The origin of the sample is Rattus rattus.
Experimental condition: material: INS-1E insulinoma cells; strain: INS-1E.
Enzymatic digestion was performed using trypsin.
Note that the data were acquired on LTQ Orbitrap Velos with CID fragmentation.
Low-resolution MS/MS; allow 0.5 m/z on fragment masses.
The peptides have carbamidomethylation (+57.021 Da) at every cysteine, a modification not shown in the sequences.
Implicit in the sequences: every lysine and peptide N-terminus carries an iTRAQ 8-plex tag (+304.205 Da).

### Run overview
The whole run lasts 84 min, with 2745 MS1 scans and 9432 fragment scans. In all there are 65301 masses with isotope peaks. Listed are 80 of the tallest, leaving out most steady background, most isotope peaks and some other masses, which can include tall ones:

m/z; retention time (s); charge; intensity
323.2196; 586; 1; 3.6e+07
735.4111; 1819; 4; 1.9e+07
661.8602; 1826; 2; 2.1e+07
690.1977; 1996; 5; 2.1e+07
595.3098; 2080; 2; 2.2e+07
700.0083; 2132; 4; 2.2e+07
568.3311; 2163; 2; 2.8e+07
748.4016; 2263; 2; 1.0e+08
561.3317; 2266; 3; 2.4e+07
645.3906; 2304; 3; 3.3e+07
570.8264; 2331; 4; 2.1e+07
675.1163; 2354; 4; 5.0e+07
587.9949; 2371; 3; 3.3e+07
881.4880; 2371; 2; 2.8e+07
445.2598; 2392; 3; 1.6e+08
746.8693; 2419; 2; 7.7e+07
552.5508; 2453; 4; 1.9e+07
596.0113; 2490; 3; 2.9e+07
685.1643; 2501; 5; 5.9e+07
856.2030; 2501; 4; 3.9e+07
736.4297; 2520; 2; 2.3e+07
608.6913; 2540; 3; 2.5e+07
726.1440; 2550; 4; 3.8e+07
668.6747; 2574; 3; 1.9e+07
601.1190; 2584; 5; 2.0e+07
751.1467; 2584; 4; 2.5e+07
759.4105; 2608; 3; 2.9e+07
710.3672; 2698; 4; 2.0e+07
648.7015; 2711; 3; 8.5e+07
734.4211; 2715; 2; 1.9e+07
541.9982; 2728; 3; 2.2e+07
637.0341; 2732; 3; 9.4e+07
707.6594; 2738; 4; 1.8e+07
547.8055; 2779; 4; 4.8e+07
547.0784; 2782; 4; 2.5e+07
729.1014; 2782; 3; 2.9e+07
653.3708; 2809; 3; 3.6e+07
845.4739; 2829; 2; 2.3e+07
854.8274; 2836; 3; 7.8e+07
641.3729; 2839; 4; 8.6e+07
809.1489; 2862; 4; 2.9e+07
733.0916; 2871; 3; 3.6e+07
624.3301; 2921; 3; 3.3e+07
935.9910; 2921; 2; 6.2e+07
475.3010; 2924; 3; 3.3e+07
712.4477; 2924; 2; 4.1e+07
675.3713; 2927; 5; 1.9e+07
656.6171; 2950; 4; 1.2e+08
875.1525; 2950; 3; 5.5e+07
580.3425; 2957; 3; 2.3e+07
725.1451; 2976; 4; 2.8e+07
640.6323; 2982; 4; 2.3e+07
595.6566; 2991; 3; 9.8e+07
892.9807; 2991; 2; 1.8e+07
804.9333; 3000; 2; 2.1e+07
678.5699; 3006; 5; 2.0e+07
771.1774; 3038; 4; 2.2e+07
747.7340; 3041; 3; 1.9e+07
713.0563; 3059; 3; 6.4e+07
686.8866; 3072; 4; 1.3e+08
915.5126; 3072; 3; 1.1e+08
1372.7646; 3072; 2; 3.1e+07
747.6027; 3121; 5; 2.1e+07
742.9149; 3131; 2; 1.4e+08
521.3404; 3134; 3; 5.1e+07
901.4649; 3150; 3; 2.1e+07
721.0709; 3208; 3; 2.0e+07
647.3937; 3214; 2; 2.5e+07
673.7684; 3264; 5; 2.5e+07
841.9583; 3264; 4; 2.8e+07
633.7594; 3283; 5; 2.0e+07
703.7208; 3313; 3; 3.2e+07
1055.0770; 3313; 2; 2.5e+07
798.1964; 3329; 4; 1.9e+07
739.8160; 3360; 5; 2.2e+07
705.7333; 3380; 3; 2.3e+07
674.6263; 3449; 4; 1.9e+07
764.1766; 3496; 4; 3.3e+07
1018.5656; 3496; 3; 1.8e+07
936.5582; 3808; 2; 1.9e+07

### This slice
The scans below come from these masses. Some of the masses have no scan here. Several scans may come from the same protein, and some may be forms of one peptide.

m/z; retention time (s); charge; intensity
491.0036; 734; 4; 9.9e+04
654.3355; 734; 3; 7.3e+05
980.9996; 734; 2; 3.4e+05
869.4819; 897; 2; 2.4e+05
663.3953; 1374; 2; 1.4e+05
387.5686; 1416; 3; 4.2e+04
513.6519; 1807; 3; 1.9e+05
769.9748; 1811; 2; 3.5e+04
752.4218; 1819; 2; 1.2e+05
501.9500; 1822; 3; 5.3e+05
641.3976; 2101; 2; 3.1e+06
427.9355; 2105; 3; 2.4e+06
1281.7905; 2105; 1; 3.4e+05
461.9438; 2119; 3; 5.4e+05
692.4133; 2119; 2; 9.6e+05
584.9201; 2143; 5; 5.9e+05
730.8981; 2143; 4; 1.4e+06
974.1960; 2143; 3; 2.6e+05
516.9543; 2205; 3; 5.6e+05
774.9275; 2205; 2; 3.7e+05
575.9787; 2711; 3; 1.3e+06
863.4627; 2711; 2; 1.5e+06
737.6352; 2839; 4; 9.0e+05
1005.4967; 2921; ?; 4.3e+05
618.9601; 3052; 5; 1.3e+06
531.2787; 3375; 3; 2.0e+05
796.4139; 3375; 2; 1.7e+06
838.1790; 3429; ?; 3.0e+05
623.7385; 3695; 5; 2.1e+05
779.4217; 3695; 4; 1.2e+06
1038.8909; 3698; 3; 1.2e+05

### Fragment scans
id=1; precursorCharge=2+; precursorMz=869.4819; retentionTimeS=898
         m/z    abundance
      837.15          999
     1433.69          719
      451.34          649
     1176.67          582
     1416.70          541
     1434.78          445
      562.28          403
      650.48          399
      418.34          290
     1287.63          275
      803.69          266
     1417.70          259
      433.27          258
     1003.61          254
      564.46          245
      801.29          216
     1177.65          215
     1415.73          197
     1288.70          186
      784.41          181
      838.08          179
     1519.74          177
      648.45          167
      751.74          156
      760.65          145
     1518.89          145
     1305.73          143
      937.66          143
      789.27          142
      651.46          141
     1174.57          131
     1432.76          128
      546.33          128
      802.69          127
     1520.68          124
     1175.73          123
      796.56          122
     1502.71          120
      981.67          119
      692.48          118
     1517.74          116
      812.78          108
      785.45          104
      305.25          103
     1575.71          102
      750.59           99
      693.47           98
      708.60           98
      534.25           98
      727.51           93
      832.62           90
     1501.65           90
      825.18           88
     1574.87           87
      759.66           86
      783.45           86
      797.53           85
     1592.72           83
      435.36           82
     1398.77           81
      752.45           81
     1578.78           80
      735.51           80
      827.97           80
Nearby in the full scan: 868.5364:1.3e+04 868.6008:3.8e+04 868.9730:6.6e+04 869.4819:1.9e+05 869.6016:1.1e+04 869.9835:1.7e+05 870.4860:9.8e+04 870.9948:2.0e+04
Interpreted peaks: 451.34: y1 | 564.46: y2 | 693.47: y3 | 1176.67: y8 | 1305.73: y9 | 433.27: b1 | 562.28: b2 | 1174.57: b8 | 1287.63: b9 | 546.33: y2-H2O | 534.25: a2 | 1175.73: b8 iso1 | 1177.65: y8 iso1
Best hit: QEPGSNQEIK - high

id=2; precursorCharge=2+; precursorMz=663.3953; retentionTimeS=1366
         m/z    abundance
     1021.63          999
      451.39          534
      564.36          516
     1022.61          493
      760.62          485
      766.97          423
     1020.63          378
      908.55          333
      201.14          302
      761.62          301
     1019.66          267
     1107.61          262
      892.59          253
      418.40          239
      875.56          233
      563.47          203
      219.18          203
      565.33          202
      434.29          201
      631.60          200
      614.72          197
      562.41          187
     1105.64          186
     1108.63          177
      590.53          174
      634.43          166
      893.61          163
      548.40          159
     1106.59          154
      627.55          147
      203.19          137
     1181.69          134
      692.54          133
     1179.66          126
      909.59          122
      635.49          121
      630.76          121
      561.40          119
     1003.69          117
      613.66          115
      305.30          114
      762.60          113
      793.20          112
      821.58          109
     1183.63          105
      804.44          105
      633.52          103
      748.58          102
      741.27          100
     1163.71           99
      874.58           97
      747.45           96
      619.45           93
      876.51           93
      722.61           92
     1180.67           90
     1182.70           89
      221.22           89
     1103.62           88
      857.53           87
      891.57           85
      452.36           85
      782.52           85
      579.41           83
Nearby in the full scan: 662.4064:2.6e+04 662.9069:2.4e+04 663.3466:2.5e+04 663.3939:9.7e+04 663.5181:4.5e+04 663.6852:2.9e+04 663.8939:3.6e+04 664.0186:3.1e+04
Interpreted peaks: 451.39: y1 | 579.41: y3 | 692.54: y4 | 821.58: y5 | 892.59: y6 | 434.29: b1 | 634.43: b3 | 747.45: b4 | 804.44: b5 | 875.56: b6 | 561.40: y3-H2O | 562.41: y3-NH3 | 874.58: y6-H2O | 857.53: b6-H2O | 452.36: y1 iso1 | 876.51: b6 iso1 | 893.61: y6 iso1
Best hit: EAELGAK - fairly high

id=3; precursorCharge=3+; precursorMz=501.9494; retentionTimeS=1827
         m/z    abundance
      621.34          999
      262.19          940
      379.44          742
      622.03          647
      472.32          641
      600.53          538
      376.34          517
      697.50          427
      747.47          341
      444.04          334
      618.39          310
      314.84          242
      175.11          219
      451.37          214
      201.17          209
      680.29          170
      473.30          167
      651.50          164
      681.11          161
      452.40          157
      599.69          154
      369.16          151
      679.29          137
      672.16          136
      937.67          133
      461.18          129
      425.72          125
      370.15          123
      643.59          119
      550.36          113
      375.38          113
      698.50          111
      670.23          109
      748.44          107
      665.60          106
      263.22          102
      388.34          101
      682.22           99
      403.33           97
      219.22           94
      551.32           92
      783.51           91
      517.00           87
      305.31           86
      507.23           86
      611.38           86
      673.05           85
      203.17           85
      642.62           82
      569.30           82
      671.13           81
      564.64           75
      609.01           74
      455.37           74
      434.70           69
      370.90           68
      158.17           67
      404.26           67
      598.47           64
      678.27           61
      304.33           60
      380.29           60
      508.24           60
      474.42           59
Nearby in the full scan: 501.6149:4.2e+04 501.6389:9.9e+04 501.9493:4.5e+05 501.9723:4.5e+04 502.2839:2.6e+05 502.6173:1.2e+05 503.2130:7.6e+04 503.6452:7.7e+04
Interpreted peaks: 175.11: y1 | 375.38: y3 | 472.32: y4 | 314.84: y5²⁺ | 379.44: y6²⁺ | 444.04: y7²⁺ | 376.34: b1 | 618.39: b3 | 747.47: b4 | 517.00: b6²⁺ | 609.01: b8²⁺ | 665.60: b9²⁺ | 158.17: y1-NH3 | 455.37: y4-NH3 | 611.38: y5-NH3 | 434.70: y7-H2O²⁺ | 473.30: y4 iso1 | 748.44: b4 iso1
Best hit: ALEEERPSLR - high

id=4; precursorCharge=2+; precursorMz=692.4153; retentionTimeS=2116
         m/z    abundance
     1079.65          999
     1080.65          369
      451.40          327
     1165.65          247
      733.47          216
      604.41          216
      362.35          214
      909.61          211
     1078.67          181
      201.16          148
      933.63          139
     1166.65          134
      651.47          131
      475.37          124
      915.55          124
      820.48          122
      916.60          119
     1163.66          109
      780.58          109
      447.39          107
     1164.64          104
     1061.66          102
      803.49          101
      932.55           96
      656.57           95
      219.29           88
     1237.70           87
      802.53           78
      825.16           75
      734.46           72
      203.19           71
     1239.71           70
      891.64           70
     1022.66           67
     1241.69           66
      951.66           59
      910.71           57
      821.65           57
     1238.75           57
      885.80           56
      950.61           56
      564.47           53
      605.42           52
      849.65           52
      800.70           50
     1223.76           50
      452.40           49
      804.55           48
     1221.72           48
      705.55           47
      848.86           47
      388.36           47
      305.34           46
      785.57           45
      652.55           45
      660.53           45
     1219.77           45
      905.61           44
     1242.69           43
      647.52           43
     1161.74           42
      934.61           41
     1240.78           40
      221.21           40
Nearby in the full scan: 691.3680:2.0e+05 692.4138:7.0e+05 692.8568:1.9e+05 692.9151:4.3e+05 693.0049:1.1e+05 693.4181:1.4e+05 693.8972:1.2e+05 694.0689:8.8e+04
Interpreted peaks: 451.40: y1 | 564.47: y2 | 651.47: y3 | 780.58: y4 | 909.61: y5 | 1022.66: y6 | 362.35: b1 | 475.37: b2 | 604.41: b3 | 733.47: b4 | 820.48: b5 | 933.63: b6 | 891.64: y5-H2O | 802.53: b5-H2O | 915.55: b6-H2O | 447.39: a2 | 705.55: a4 | 905.61: a6 | 452.40: y1 iso1 | 605.42: b3 iso1 | 652.55: y3 iso1 | 734.46: b4 iso1 | 821.65: b5 iso1 | 910.71: y5 iso1 | 934.61: b6 iso1
Best hit: GIEESLK - high

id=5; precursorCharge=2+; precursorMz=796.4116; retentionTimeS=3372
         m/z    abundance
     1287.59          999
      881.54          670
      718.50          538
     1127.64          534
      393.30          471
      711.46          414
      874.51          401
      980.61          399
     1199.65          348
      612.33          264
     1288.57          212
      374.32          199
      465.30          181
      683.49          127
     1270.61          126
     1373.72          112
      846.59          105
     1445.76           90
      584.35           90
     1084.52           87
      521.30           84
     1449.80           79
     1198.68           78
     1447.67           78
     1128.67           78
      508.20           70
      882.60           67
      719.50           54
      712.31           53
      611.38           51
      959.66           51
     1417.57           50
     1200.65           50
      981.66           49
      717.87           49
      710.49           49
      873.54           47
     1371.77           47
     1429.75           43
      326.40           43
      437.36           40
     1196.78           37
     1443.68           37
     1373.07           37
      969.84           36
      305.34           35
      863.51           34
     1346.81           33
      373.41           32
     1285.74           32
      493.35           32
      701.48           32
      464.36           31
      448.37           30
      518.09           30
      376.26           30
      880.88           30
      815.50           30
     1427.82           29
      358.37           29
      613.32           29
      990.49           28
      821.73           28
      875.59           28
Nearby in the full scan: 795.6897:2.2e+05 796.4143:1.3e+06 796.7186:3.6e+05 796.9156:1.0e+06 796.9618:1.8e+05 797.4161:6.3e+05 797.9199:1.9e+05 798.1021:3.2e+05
Interpreted peaks: 393.30: y3 | 508.20: y4 | 718.50: y6 | 881.54: y7 | 980.61: y8 | 1127.64: y9 | 465.30: b1 | 612.33: b2 | 711.46: b3 | 874.51: b4 | 1084.52: b6 | 1199.65: b7 | 1346.81: b8 | 376.26: y3-NH3 | 701.48: y6-NH3 | 863.51: y7-H2O | 437.36: a1 | 584.35: a2 | 683.49: a3 | 846.59: a4 | 613.32: b2 iso1 | 712.31: b3 iso1 | 719.50: y6 iso1 | 875.59: b4 iso1 | 882.60: y7 iso1 | 981.66: y8 iso1 | 1128.67: y9 iso1 | 1200.65: b7 iso1
Best hit: CFVYPLDFAR - high

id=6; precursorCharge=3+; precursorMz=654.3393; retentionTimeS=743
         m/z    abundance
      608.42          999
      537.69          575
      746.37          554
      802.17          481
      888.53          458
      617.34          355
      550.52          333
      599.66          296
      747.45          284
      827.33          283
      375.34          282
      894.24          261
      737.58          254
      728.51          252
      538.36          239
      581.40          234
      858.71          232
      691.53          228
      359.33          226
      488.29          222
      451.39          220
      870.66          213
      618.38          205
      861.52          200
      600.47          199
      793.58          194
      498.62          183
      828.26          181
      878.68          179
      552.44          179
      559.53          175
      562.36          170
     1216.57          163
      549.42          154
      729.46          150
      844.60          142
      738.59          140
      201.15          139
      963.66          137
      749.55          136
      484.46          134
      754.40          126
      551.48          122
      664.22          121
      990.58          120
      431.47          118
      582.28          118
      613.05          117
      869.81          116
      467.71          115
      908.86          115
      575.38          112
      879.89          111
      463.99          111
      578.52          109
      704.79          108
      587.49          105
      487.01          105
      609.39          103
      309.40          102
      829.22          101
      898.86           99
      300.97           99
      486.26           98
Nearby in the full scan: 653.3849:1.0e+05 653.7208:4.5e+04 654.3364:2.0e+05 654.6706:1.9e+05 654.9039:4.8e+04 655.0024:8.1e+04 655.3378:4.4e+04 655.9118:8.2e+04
Interpreted peaks: 359.33: y3 | 488.29: y4 | 617.34: y5 | 746.37: y6 | 861.52: y7 | 431.47: y7²⁺ | 990.58: y8 | 1216.57: y10 | 550.52: b6²⁺ | 608.42: b7²⁺ | 737.58: b9²⁺ | 802.17: b10²⁺ | 858.71: b11²⁺ | 894.24: b12²⁺ | 309.40: b2²⁺ or y5²⁺ | 728.51: b9-H2O²⁺ or b3-NH3 | 747.45: y6 iso1
Best hit: RRQPEEDEEELAR - high

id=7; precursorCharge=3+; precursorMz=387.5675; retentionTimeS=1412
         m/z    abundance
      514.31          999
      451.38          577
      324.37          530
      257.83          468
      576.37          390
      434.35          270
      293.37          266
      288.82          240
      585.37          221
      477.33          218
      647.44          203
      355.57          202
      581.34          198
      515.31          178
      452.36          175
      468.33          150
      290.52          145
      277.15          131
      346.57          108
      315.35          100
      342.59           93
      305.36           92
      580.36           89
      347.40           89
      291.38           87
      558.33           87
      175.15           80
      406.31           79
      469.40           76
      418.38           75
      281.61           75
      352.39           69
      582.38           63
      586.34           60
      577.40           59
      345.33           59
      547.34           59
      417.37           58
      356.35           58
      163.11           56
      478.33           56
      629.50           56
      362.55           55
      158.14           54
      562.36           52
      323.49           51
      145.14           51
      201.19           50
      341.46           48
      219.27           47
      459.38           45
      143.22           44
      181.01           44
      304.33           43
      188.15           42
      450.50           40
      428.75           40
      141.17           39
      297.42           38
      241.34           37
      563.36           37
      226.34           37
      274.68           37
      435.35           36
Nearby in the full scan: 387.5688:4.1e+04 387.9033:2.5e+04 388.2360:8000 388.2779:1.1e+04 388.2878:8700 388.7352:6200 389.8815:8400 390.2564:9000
Interpreted peaks: 175.15: y1 | 514.31: y4 | 257.83: y4²⁺ | 585.37: y5 | 293.37: y5²⁺ | 342.59: y6²⁺ | 406.31: b1 | 477.33: b2 | 576.37: b3 | 647.44: b4 | 324.37: b4²⁺ | 158.14: y1-NH3 | 558.33: b3-H2O | 315.35: b4-H2O²⁺ | 478.33: b2 iso1 | 515.31: y4 iso1 | 577.40: b3 iso1 | 586.34: y5 iso1
Best hit: TAVAPIER - high

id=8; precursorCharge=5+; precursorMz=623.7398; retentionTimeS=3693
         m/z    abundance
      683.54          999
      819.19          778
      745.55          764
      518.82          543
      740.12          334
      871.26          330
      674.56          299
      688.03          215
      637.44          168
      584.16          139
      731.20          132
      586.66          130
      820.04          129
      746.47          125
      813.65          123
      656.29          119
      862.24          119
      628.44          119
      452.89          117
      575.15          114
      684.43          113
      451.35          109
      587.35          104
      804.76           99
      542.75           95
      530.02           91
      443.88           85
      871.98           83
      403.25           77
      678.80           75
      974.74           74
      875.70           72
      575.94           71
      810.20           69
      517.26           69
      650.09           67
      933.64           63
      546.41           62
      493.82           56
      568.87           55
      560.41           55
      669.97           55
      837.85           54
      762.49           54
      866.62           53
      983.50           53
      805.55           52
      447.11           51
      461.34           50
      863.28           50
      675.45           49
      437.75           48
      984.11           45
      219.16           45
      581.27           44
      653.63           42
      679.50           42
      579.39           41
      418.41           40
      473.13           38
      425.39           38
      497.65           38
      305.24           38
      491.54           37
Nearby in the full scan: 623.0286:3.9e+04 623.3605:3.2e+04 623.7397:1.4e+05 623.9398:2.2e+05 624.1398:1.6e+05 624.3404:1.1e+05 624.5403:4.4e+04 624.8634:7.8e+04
Interpreted peaks: 403.25: y3 | 517.26: y4 | 518.82: y6²⁺ | 683.54: y9²⁺ | 740.12: y10²⁺ | 813.65: y11²⁺ | 542.75: y11³⁺ | 871.26: y12²⁺ | 418.41: b1 | 530.02: b6²⁺ | 637.44: b8²⁺ | 688.03: b9²⁺ | 745.55: b10²⁺ | 819.19: b11²⁺ | 875.70: b12²⁺ | 983.50: b14²⁺
Best hit: LNEHFLNTTDFLDTIKSNLDR - high

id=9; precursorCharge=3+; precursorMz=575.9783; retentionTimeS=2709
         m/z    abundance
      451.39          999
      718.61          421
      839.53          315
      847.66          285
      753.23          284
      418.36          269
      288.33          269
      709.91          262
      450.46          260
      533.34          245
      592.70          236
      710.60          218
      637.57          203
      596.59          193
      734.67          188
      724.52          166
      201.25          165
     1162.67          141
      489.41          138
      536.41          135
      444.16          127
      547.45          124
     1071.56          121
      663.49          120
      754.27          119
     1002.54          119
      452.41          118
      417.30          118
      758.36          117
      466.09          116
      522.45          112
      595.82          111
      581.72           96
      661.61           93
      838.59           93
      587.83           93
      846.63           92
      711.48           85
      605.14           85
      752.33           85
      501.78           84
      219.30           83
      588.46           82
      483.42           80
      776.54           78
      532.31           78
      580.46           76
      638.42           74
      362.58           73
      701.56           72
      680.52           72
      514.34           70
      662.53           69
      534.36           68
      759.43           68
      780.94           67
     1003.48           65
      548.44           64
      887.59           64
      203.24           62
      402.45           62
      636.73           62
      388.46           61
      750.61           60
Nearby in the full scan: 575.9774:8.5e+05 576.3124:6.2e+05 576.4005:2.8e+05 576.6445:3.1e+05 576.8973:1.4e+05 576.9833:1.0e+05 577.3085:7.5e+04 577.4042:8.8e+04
Interpreted peaks: 451.39: y1 | 724.52: y3 | 887.59: y4 | 547.45: b2 | 710.60: b3 | 839.53: b4 | 1002.54: b5 | 501.78: b5²⁺ | 1162.67: b6 or y6-NH3 | 452.41: y1 iso1 | 711.48: b3 iso1 | 1003.48: b5 iso1
Best hit: ELYEYCIK - high

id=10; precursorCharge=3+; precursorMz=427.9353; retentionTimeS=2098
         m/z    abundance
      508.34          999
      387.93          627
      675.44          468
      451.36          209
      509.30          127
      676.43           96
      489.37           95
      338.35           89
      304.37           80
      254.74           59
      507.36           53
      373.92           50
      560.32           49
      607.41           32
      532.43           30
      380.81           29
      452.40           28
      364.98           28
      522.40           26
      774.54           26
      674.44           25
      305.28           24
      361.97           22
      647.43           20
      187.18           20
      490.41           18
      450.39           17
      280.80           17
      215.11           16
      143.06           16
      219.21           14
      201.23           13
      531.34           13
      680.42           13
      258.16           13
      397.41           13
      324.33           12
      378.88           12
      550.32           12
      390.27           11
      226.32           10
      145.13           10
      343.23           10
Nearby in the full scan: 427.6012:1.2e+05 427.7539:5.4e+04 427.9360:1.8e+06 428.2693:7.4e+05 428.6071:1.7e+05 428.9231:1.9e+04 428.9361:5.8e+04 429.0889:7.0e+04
Interpreted peaks: 451.36: y1 | 508.34: y2 | 254.74: y2²⁺ | 607.41: y3 | 304.37: y3²⁺ | 361.97: y4²⁺ | 489.37: b2 | 560.32: b3 | 675.44: b4 | 338.35: b4²⁺ | 774.54: b5 | 387.93: b5²⁺ | 532.43: a3 | 452.40: y1 iso1 | 509.30: y2 iso1 | 676.43: b4 iso1
Best hit: LAADVGK - high

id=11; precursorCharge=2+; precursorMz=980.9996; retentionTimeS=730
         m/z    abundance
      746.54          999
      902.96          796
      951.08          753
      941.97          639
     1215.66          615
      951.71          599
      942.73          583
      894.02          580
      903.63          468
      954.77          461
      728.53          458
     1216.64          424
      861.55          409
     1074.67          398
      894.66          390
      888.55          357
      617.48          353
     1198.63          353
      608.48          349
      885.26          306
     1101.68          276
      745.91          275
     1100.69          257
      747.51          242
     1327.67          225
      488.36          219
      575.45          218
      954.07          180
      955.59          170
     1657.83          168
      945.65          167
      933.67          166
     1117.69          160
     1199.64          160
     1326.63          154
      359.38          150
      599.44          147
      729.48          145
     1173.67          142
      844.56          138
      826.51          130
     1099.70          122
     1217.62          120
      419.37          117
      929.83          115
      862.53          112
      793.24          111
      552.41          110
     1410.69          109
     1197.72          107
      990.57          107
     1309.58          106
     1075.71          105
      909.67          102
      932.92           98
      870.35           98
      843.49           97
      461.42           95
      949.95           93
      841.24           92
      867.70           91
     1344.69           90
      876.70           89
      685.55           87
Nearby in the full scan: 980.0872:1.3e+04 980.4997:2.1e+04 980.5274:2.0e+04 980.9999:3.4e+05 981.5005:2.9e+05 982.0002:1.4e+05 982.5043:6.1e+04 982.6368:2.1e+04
Same neutral mass as scan 6, in a different charge state and at about the same time. The peaks in common include that scan's b7²⁺, b12²⁺, y3, y4, y6, y7, y8 and y10.
Interpreted peaks: 359.38: y3 | 488.36: y4 | 746.54: y6 | 861.55: y7 | 990.57: y8 | 1216.64: y10 | 461.42: b1 | 1100.69: b6 | 1215.66: b7 | 608.48: b7²⁺ | 894.02: b12²⁺ | 843.49: y7-H2O | 728.53: b3-NH3 | 954.77: b5-NH3 | 1197.72: b7-H2O | 599.44: b2-H2O or y5-H2O | 617.48: y5 or b2 | 1326.63: y11-H2O or b8-H2O | 1327.67: b8-NH3 or y11-NH3 | 1344.69: y11 or b8 | 729.48: b3-NH3 iso1 | 747.51: y6 iso1 | 862.53: y7 iso1 | 955.59: b5-NH3 iso1 | 1217.62: y10 iso1
Best hit: RRQPEEDEEELAR - high

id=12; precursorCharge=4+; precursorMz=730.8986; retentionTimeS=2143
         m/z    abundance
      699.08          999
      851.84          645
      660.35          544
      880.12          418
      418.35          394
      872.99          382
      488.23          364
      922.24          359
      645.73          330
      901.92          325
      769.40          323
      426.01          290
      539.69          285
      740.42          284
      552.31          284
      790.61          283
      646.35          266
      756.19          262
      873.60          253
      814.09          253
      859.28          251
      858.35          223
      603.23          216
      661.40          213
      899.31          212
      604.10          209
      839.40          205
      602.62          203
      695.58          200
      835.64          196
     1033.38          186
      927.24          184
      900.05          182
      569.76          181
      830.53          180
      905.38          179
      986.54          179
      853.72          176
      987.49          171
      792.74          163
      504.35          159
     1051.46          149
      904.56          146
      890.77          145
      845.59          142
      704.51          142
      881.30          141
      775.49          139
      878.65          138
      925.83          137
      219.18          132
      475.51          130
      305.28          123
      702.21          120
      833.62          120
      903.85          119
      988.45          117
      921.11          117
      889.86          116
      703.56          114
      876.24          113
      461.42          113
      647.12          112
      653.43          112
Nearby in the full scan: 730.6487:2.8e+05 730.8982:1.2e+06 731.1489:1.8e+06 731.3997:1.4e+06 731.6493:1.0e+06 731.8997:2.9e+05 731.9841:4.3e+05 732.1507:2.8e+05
Interpreted peaks: 552.31: y4 | 839.40: y7 | 922.24: y13²⁺ | 418.35: b1 | 426.01: b2²⁺ | 475.51: b3²⁺ | 756.19: b5²⁺ | 903.85: b8²⁺ | 645.73: b9³⁺ | 833.62: b2-NH3 or b14³⁺ | 986.54: y14²⁺ or y8
Best hit: IKVEKPVVEM[Oxidation]DGDEM[Oxidation]TR - fairly high

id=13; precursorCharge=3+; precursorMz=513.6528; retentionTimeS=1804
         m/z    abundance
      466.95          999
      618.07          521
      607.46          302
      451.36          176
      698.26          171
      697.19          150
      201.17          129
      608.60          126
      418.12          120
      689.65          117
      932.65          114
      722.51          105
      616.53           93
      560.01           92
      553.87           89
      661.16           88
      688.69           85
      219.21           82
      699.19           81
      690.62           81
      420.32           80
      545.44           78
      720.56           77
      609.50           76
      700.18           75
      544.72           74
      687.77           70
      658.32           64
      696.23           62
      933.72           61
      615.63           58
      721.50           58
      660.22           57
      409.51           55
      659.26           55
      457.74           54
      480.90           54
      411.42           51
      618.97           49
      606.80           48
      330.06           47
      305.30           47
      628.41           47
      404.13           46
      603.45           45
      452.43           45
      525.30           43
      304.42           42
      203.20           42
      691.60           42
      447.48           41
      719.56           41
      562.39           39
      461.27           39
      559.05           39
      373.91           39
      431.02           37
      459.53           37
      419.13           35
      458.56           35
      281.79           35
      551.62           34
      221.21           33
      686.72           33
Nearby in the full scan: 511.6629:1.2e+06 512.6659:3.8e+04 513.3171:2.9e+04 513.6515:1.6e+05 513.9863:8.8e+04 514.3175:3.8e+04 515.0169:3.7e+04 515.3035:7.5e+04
Against scan 10, the neutral mass is about 257.15 Da heavier. Shared peaks include scan 10's y1 and y3. Moved by the same mass, divided by the ion's charge: that scan's b4 to 932.65 (b6 here), b4²⁺ to 466.95 (b6²⁺ here).
Interpreted peaks: 451.36: y1 | 607.46: y3 | 722.51: y4 | 562.39: b2 | 373.91: b4²⁺ | 409.51: b5²⁺ | 932.65: b6 | 466.95: b6²⁺ | 452.43: y1 iso1 | 608.60: y3 iso1 | 933.72: b6 iso1
Best hit: TRLAADVGK - high

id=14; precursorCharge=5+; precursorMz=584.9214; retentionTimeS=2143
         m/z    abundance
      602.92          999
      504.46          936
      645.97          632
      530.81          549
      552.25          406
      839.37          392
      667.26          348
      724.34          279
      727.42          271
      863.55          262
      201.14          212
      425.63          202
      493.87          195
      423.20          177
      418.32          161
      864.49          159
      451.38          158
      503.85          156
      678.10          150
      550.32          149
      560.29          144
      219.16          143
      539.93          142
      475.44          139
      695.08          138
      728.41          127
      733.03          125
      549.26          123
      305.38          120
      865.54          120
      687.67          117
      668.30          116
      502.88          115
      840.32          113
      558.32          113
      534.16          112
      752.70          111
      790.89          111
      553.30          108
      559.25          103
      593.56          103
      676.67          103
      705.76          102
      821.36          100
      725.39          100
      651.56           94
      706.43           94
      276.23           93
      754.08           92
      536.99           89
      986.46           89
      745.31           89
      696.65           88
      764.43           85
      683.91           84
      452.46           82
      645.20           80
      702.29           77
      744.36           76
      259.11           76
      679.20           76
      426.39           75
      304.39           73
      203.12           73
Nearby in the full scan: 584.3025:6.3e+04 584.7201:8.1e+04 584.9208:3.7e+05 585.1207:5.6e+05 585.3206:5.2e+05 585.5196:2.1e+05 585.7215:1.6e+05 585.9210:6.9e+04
The same neutral mass as scan 12, in a different charge state and at about the same time. The peaks in common include scan 12's b1, b3²⁺, b9³⁺, y4 and y7.
Interpreted peaks: 276.23: y2 | 423.20: y3 | 552.25: y4 | 667.26: y5 | 724.34: y6 | 839.37: y7 | 493.87: y8²⁺ | 558.32: y9²⁺ | 705.76: y12²⁺ | 418.32: b1 | 475.44: b3²⁺ | 539.93: b4²⁺ | 602.92: b8³⁺ | 645.97: b9³⁺ | 259.11: y2-NH3 | 203.12: y3-H2O²⁺ | 821.36: y7-H2O | 986.46: y8 or y14²⁺ | 553.30: y4 iso1 | 668.30: y5 iso1 | 725.39: y6 iso1 | 840.32: y7 iso1
Best hit: IKVEKPVVEM[Oxidation]DGDEM[Oxidation]TR - high

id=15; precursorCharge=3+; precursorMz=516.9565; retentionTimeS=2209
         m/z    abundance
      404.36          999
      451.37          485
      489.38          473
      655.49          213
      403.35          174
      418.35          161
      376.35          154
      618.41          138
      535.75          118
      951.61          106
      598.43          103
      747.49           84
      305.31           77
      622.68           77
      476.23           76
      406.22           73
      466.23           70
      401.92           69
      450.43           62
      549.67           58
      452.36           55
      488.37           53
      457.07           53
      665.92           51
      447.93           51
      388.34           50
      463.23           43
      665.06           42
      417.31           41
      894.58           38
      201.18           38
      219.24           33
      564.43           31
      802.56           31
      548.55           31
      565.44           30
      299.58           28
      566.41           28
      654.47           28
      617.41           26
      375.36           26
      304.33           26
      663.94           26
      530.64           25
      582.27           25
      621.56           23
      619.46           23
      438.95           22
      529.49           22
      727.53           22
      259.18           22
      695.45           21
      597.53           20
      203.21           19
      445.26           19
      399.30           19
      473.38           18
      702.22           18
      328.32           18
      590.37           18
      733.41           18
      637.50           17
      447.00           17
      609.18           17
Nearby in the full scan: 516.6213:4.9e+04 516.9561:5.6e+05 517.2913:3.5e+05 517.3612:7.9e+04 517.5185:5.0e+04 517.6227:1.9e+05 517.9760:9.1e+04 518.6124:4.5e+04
Interpreted peaks: 451.37: y1 | 598.43: y2 | 655.49: y3 | 802.56: y4 | 401.92: y4²⁺ | 376.35: b1 | 489.38: b2 | 618.41: b3 | 747.49: b4 | 894.58: b5 | 447.93: b5²⁺ | 951.61: b6 | 452.36: y1 iso1 | 619.46: b3 iso1
Best hit: AIEEM[Oxidation]GFK - high

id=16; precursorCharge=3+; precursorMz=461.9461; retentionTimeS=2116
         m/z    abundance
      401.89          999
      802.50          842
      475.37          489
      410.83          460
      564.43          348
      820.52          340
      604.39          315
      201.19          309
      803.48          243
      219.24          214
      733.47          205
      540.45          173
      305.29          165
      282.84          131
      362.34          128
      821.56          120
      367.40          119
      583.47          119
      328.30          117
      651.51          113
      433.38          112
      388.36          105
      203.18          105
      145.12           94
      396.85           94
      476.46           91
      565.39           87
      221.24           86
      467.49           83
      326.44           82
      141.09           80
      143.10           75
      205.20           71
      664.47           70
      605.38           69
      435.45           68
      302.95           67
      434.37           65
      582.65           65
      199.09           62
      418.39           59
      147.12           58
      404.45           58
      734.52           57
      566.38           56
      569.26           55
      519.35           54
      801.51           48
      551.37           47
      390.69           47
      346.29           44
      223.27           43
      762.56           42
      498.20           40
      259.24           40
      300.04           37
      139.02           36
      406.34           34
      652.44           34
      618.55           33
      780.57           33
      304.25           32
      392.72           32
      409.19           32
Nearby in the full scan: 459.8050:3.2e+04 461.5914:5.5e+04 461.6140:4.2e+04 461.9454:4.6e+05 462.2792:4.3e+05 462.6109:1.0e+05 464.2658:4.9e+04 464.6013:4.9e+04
Same neutral mass as scan 4, at another charge and at about the same time. Recurring here: that scan's b1, b2, b3, b4, b5, y2, y3 and y4.
Interpreted peaks: 564.43: y2 | 282.84: y2²⁺ | 651.51: y3 | 326.44: y3²⁺ | 780.57: y4 | 362.34: b1 | 475.37: b2 | 604.39: b3 | 733.47: b4 | 367.40: b4²⁺ | 820.52: b5 | 410.83: b5²⁺ | 467.49: b6²⁺ | 433.38: y1-H2O | 762.56: y4-H2O | 802.50: b5-H2O | 401.89: b5-H2O²⁺ | 476.46: b2 iso1 | 565.39: y2 iso1 | 605.38: b3 iso1 | 652.44: y3 iso1 | 734.52: b4 iso1 | 803.48: b5-H2O iso1 | 821.56: b5 iso1
Best hit: GIEESLK - high

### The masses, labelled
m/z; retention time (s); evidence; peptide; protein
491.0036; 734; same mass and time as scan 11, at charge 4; RRQPEEDEEELAR; Ap3d1
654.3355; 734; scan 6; RRQPEEDEEELAR; Ap3d1
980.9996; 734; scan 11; RRQPEEDEEELAR; Ap3d1
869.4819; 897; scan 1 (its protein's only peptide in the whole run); QEPGSNQEIK; Gpx4 (rests on one peptide)
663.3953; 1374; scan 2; EAELGAK; a variant or close relative of Pabpc1
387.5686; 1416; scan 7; TAVAPIER; Slc25a5 (or a close relative)
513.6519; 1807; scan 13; TRLAADVGK; Slc25a5 (or a close relative)
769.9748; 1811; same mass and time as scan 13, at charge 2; TRLAADVGK; Slc25a5 (or a close relative)
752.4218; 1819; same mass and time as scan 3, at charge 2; ALEEERPSLR; Rnh1
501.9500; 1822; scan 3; ALEEERPSLR; Rnh1
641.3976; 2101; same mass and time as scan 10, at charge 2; LAADVGK; Slc25a5 (or a close relative)
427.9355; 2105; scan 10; LAADVGK; Slc25a5 (or a close relative)
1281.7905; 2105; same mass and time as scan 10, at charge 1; LAADVGK; Slc25a5 (or a close relative)
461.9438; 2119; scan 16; GIEESLK; Hadh
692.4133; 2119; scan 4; GIEESLK; Hadh
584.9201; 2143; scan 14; IKVEKPVVEM[Oxidation]DGDEM[Oxidation]TR; Idh2
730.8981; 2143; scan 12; IKVEKPVVEM[Oxidation]DGDEM[Oxidation]TR; Idh2
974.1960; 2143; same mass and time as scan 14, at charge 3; IKVEKPVVEM[Oxidation]DGDEM[Oxidation]TR; Idh2
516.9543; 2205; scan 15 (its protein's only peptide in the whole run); AIEEM[Oxidation]GFK; Ddx18 (rests on one peptide)
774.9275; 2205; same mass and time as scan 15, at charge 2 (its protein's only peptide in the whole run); AIEEM[Oxidation]GFK; Ddx18 (rests on one peptide)
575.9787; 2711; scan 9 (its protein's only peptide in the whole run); ELYEYCIK; Bud31 (rests on one peptide)
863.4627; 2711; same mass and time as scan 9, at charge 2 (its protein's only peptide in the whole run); ELYEYCIK; Bud31 (rests on one peptide)
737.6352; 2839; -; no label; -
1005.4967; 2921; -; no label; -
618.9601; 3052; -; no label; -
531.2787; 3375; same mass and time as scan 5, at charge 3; CFVYPLDFAR; Slc25a5 (or a close relative)
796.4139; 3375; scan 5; CFVYPLDFAR; Slc25a5 (or a close relative)
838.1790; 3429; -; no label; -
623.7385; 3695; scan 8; LNEHFLNTTDFLDTIKSNLDR; Idh2
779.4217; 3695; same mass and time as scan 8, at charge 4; LNEHFLNTTDFLDTIKSNLDR; Idh2
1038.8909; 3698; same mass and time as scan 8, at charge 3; LNEHFLNTTDFLDTIKSNLDR; Idh2

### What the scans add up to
- Scans 5, 7, 10 and 13: 4 peptides of ADP/ATP translocase 2 (Slc25a5, Q09073, Rattus norvegicus). These scans cover residues 24-31 and 129-147 of its 298 residues. Each could also come from a close relative.
- Scans 8, 12 and 14: 2 peptides of Isocitrate dehydrogenase [NADP], mitochondrial (Idh2, P56574, Rattus norvegicus). These scans cover residues 44-60 and 427-447 of its 452 residues.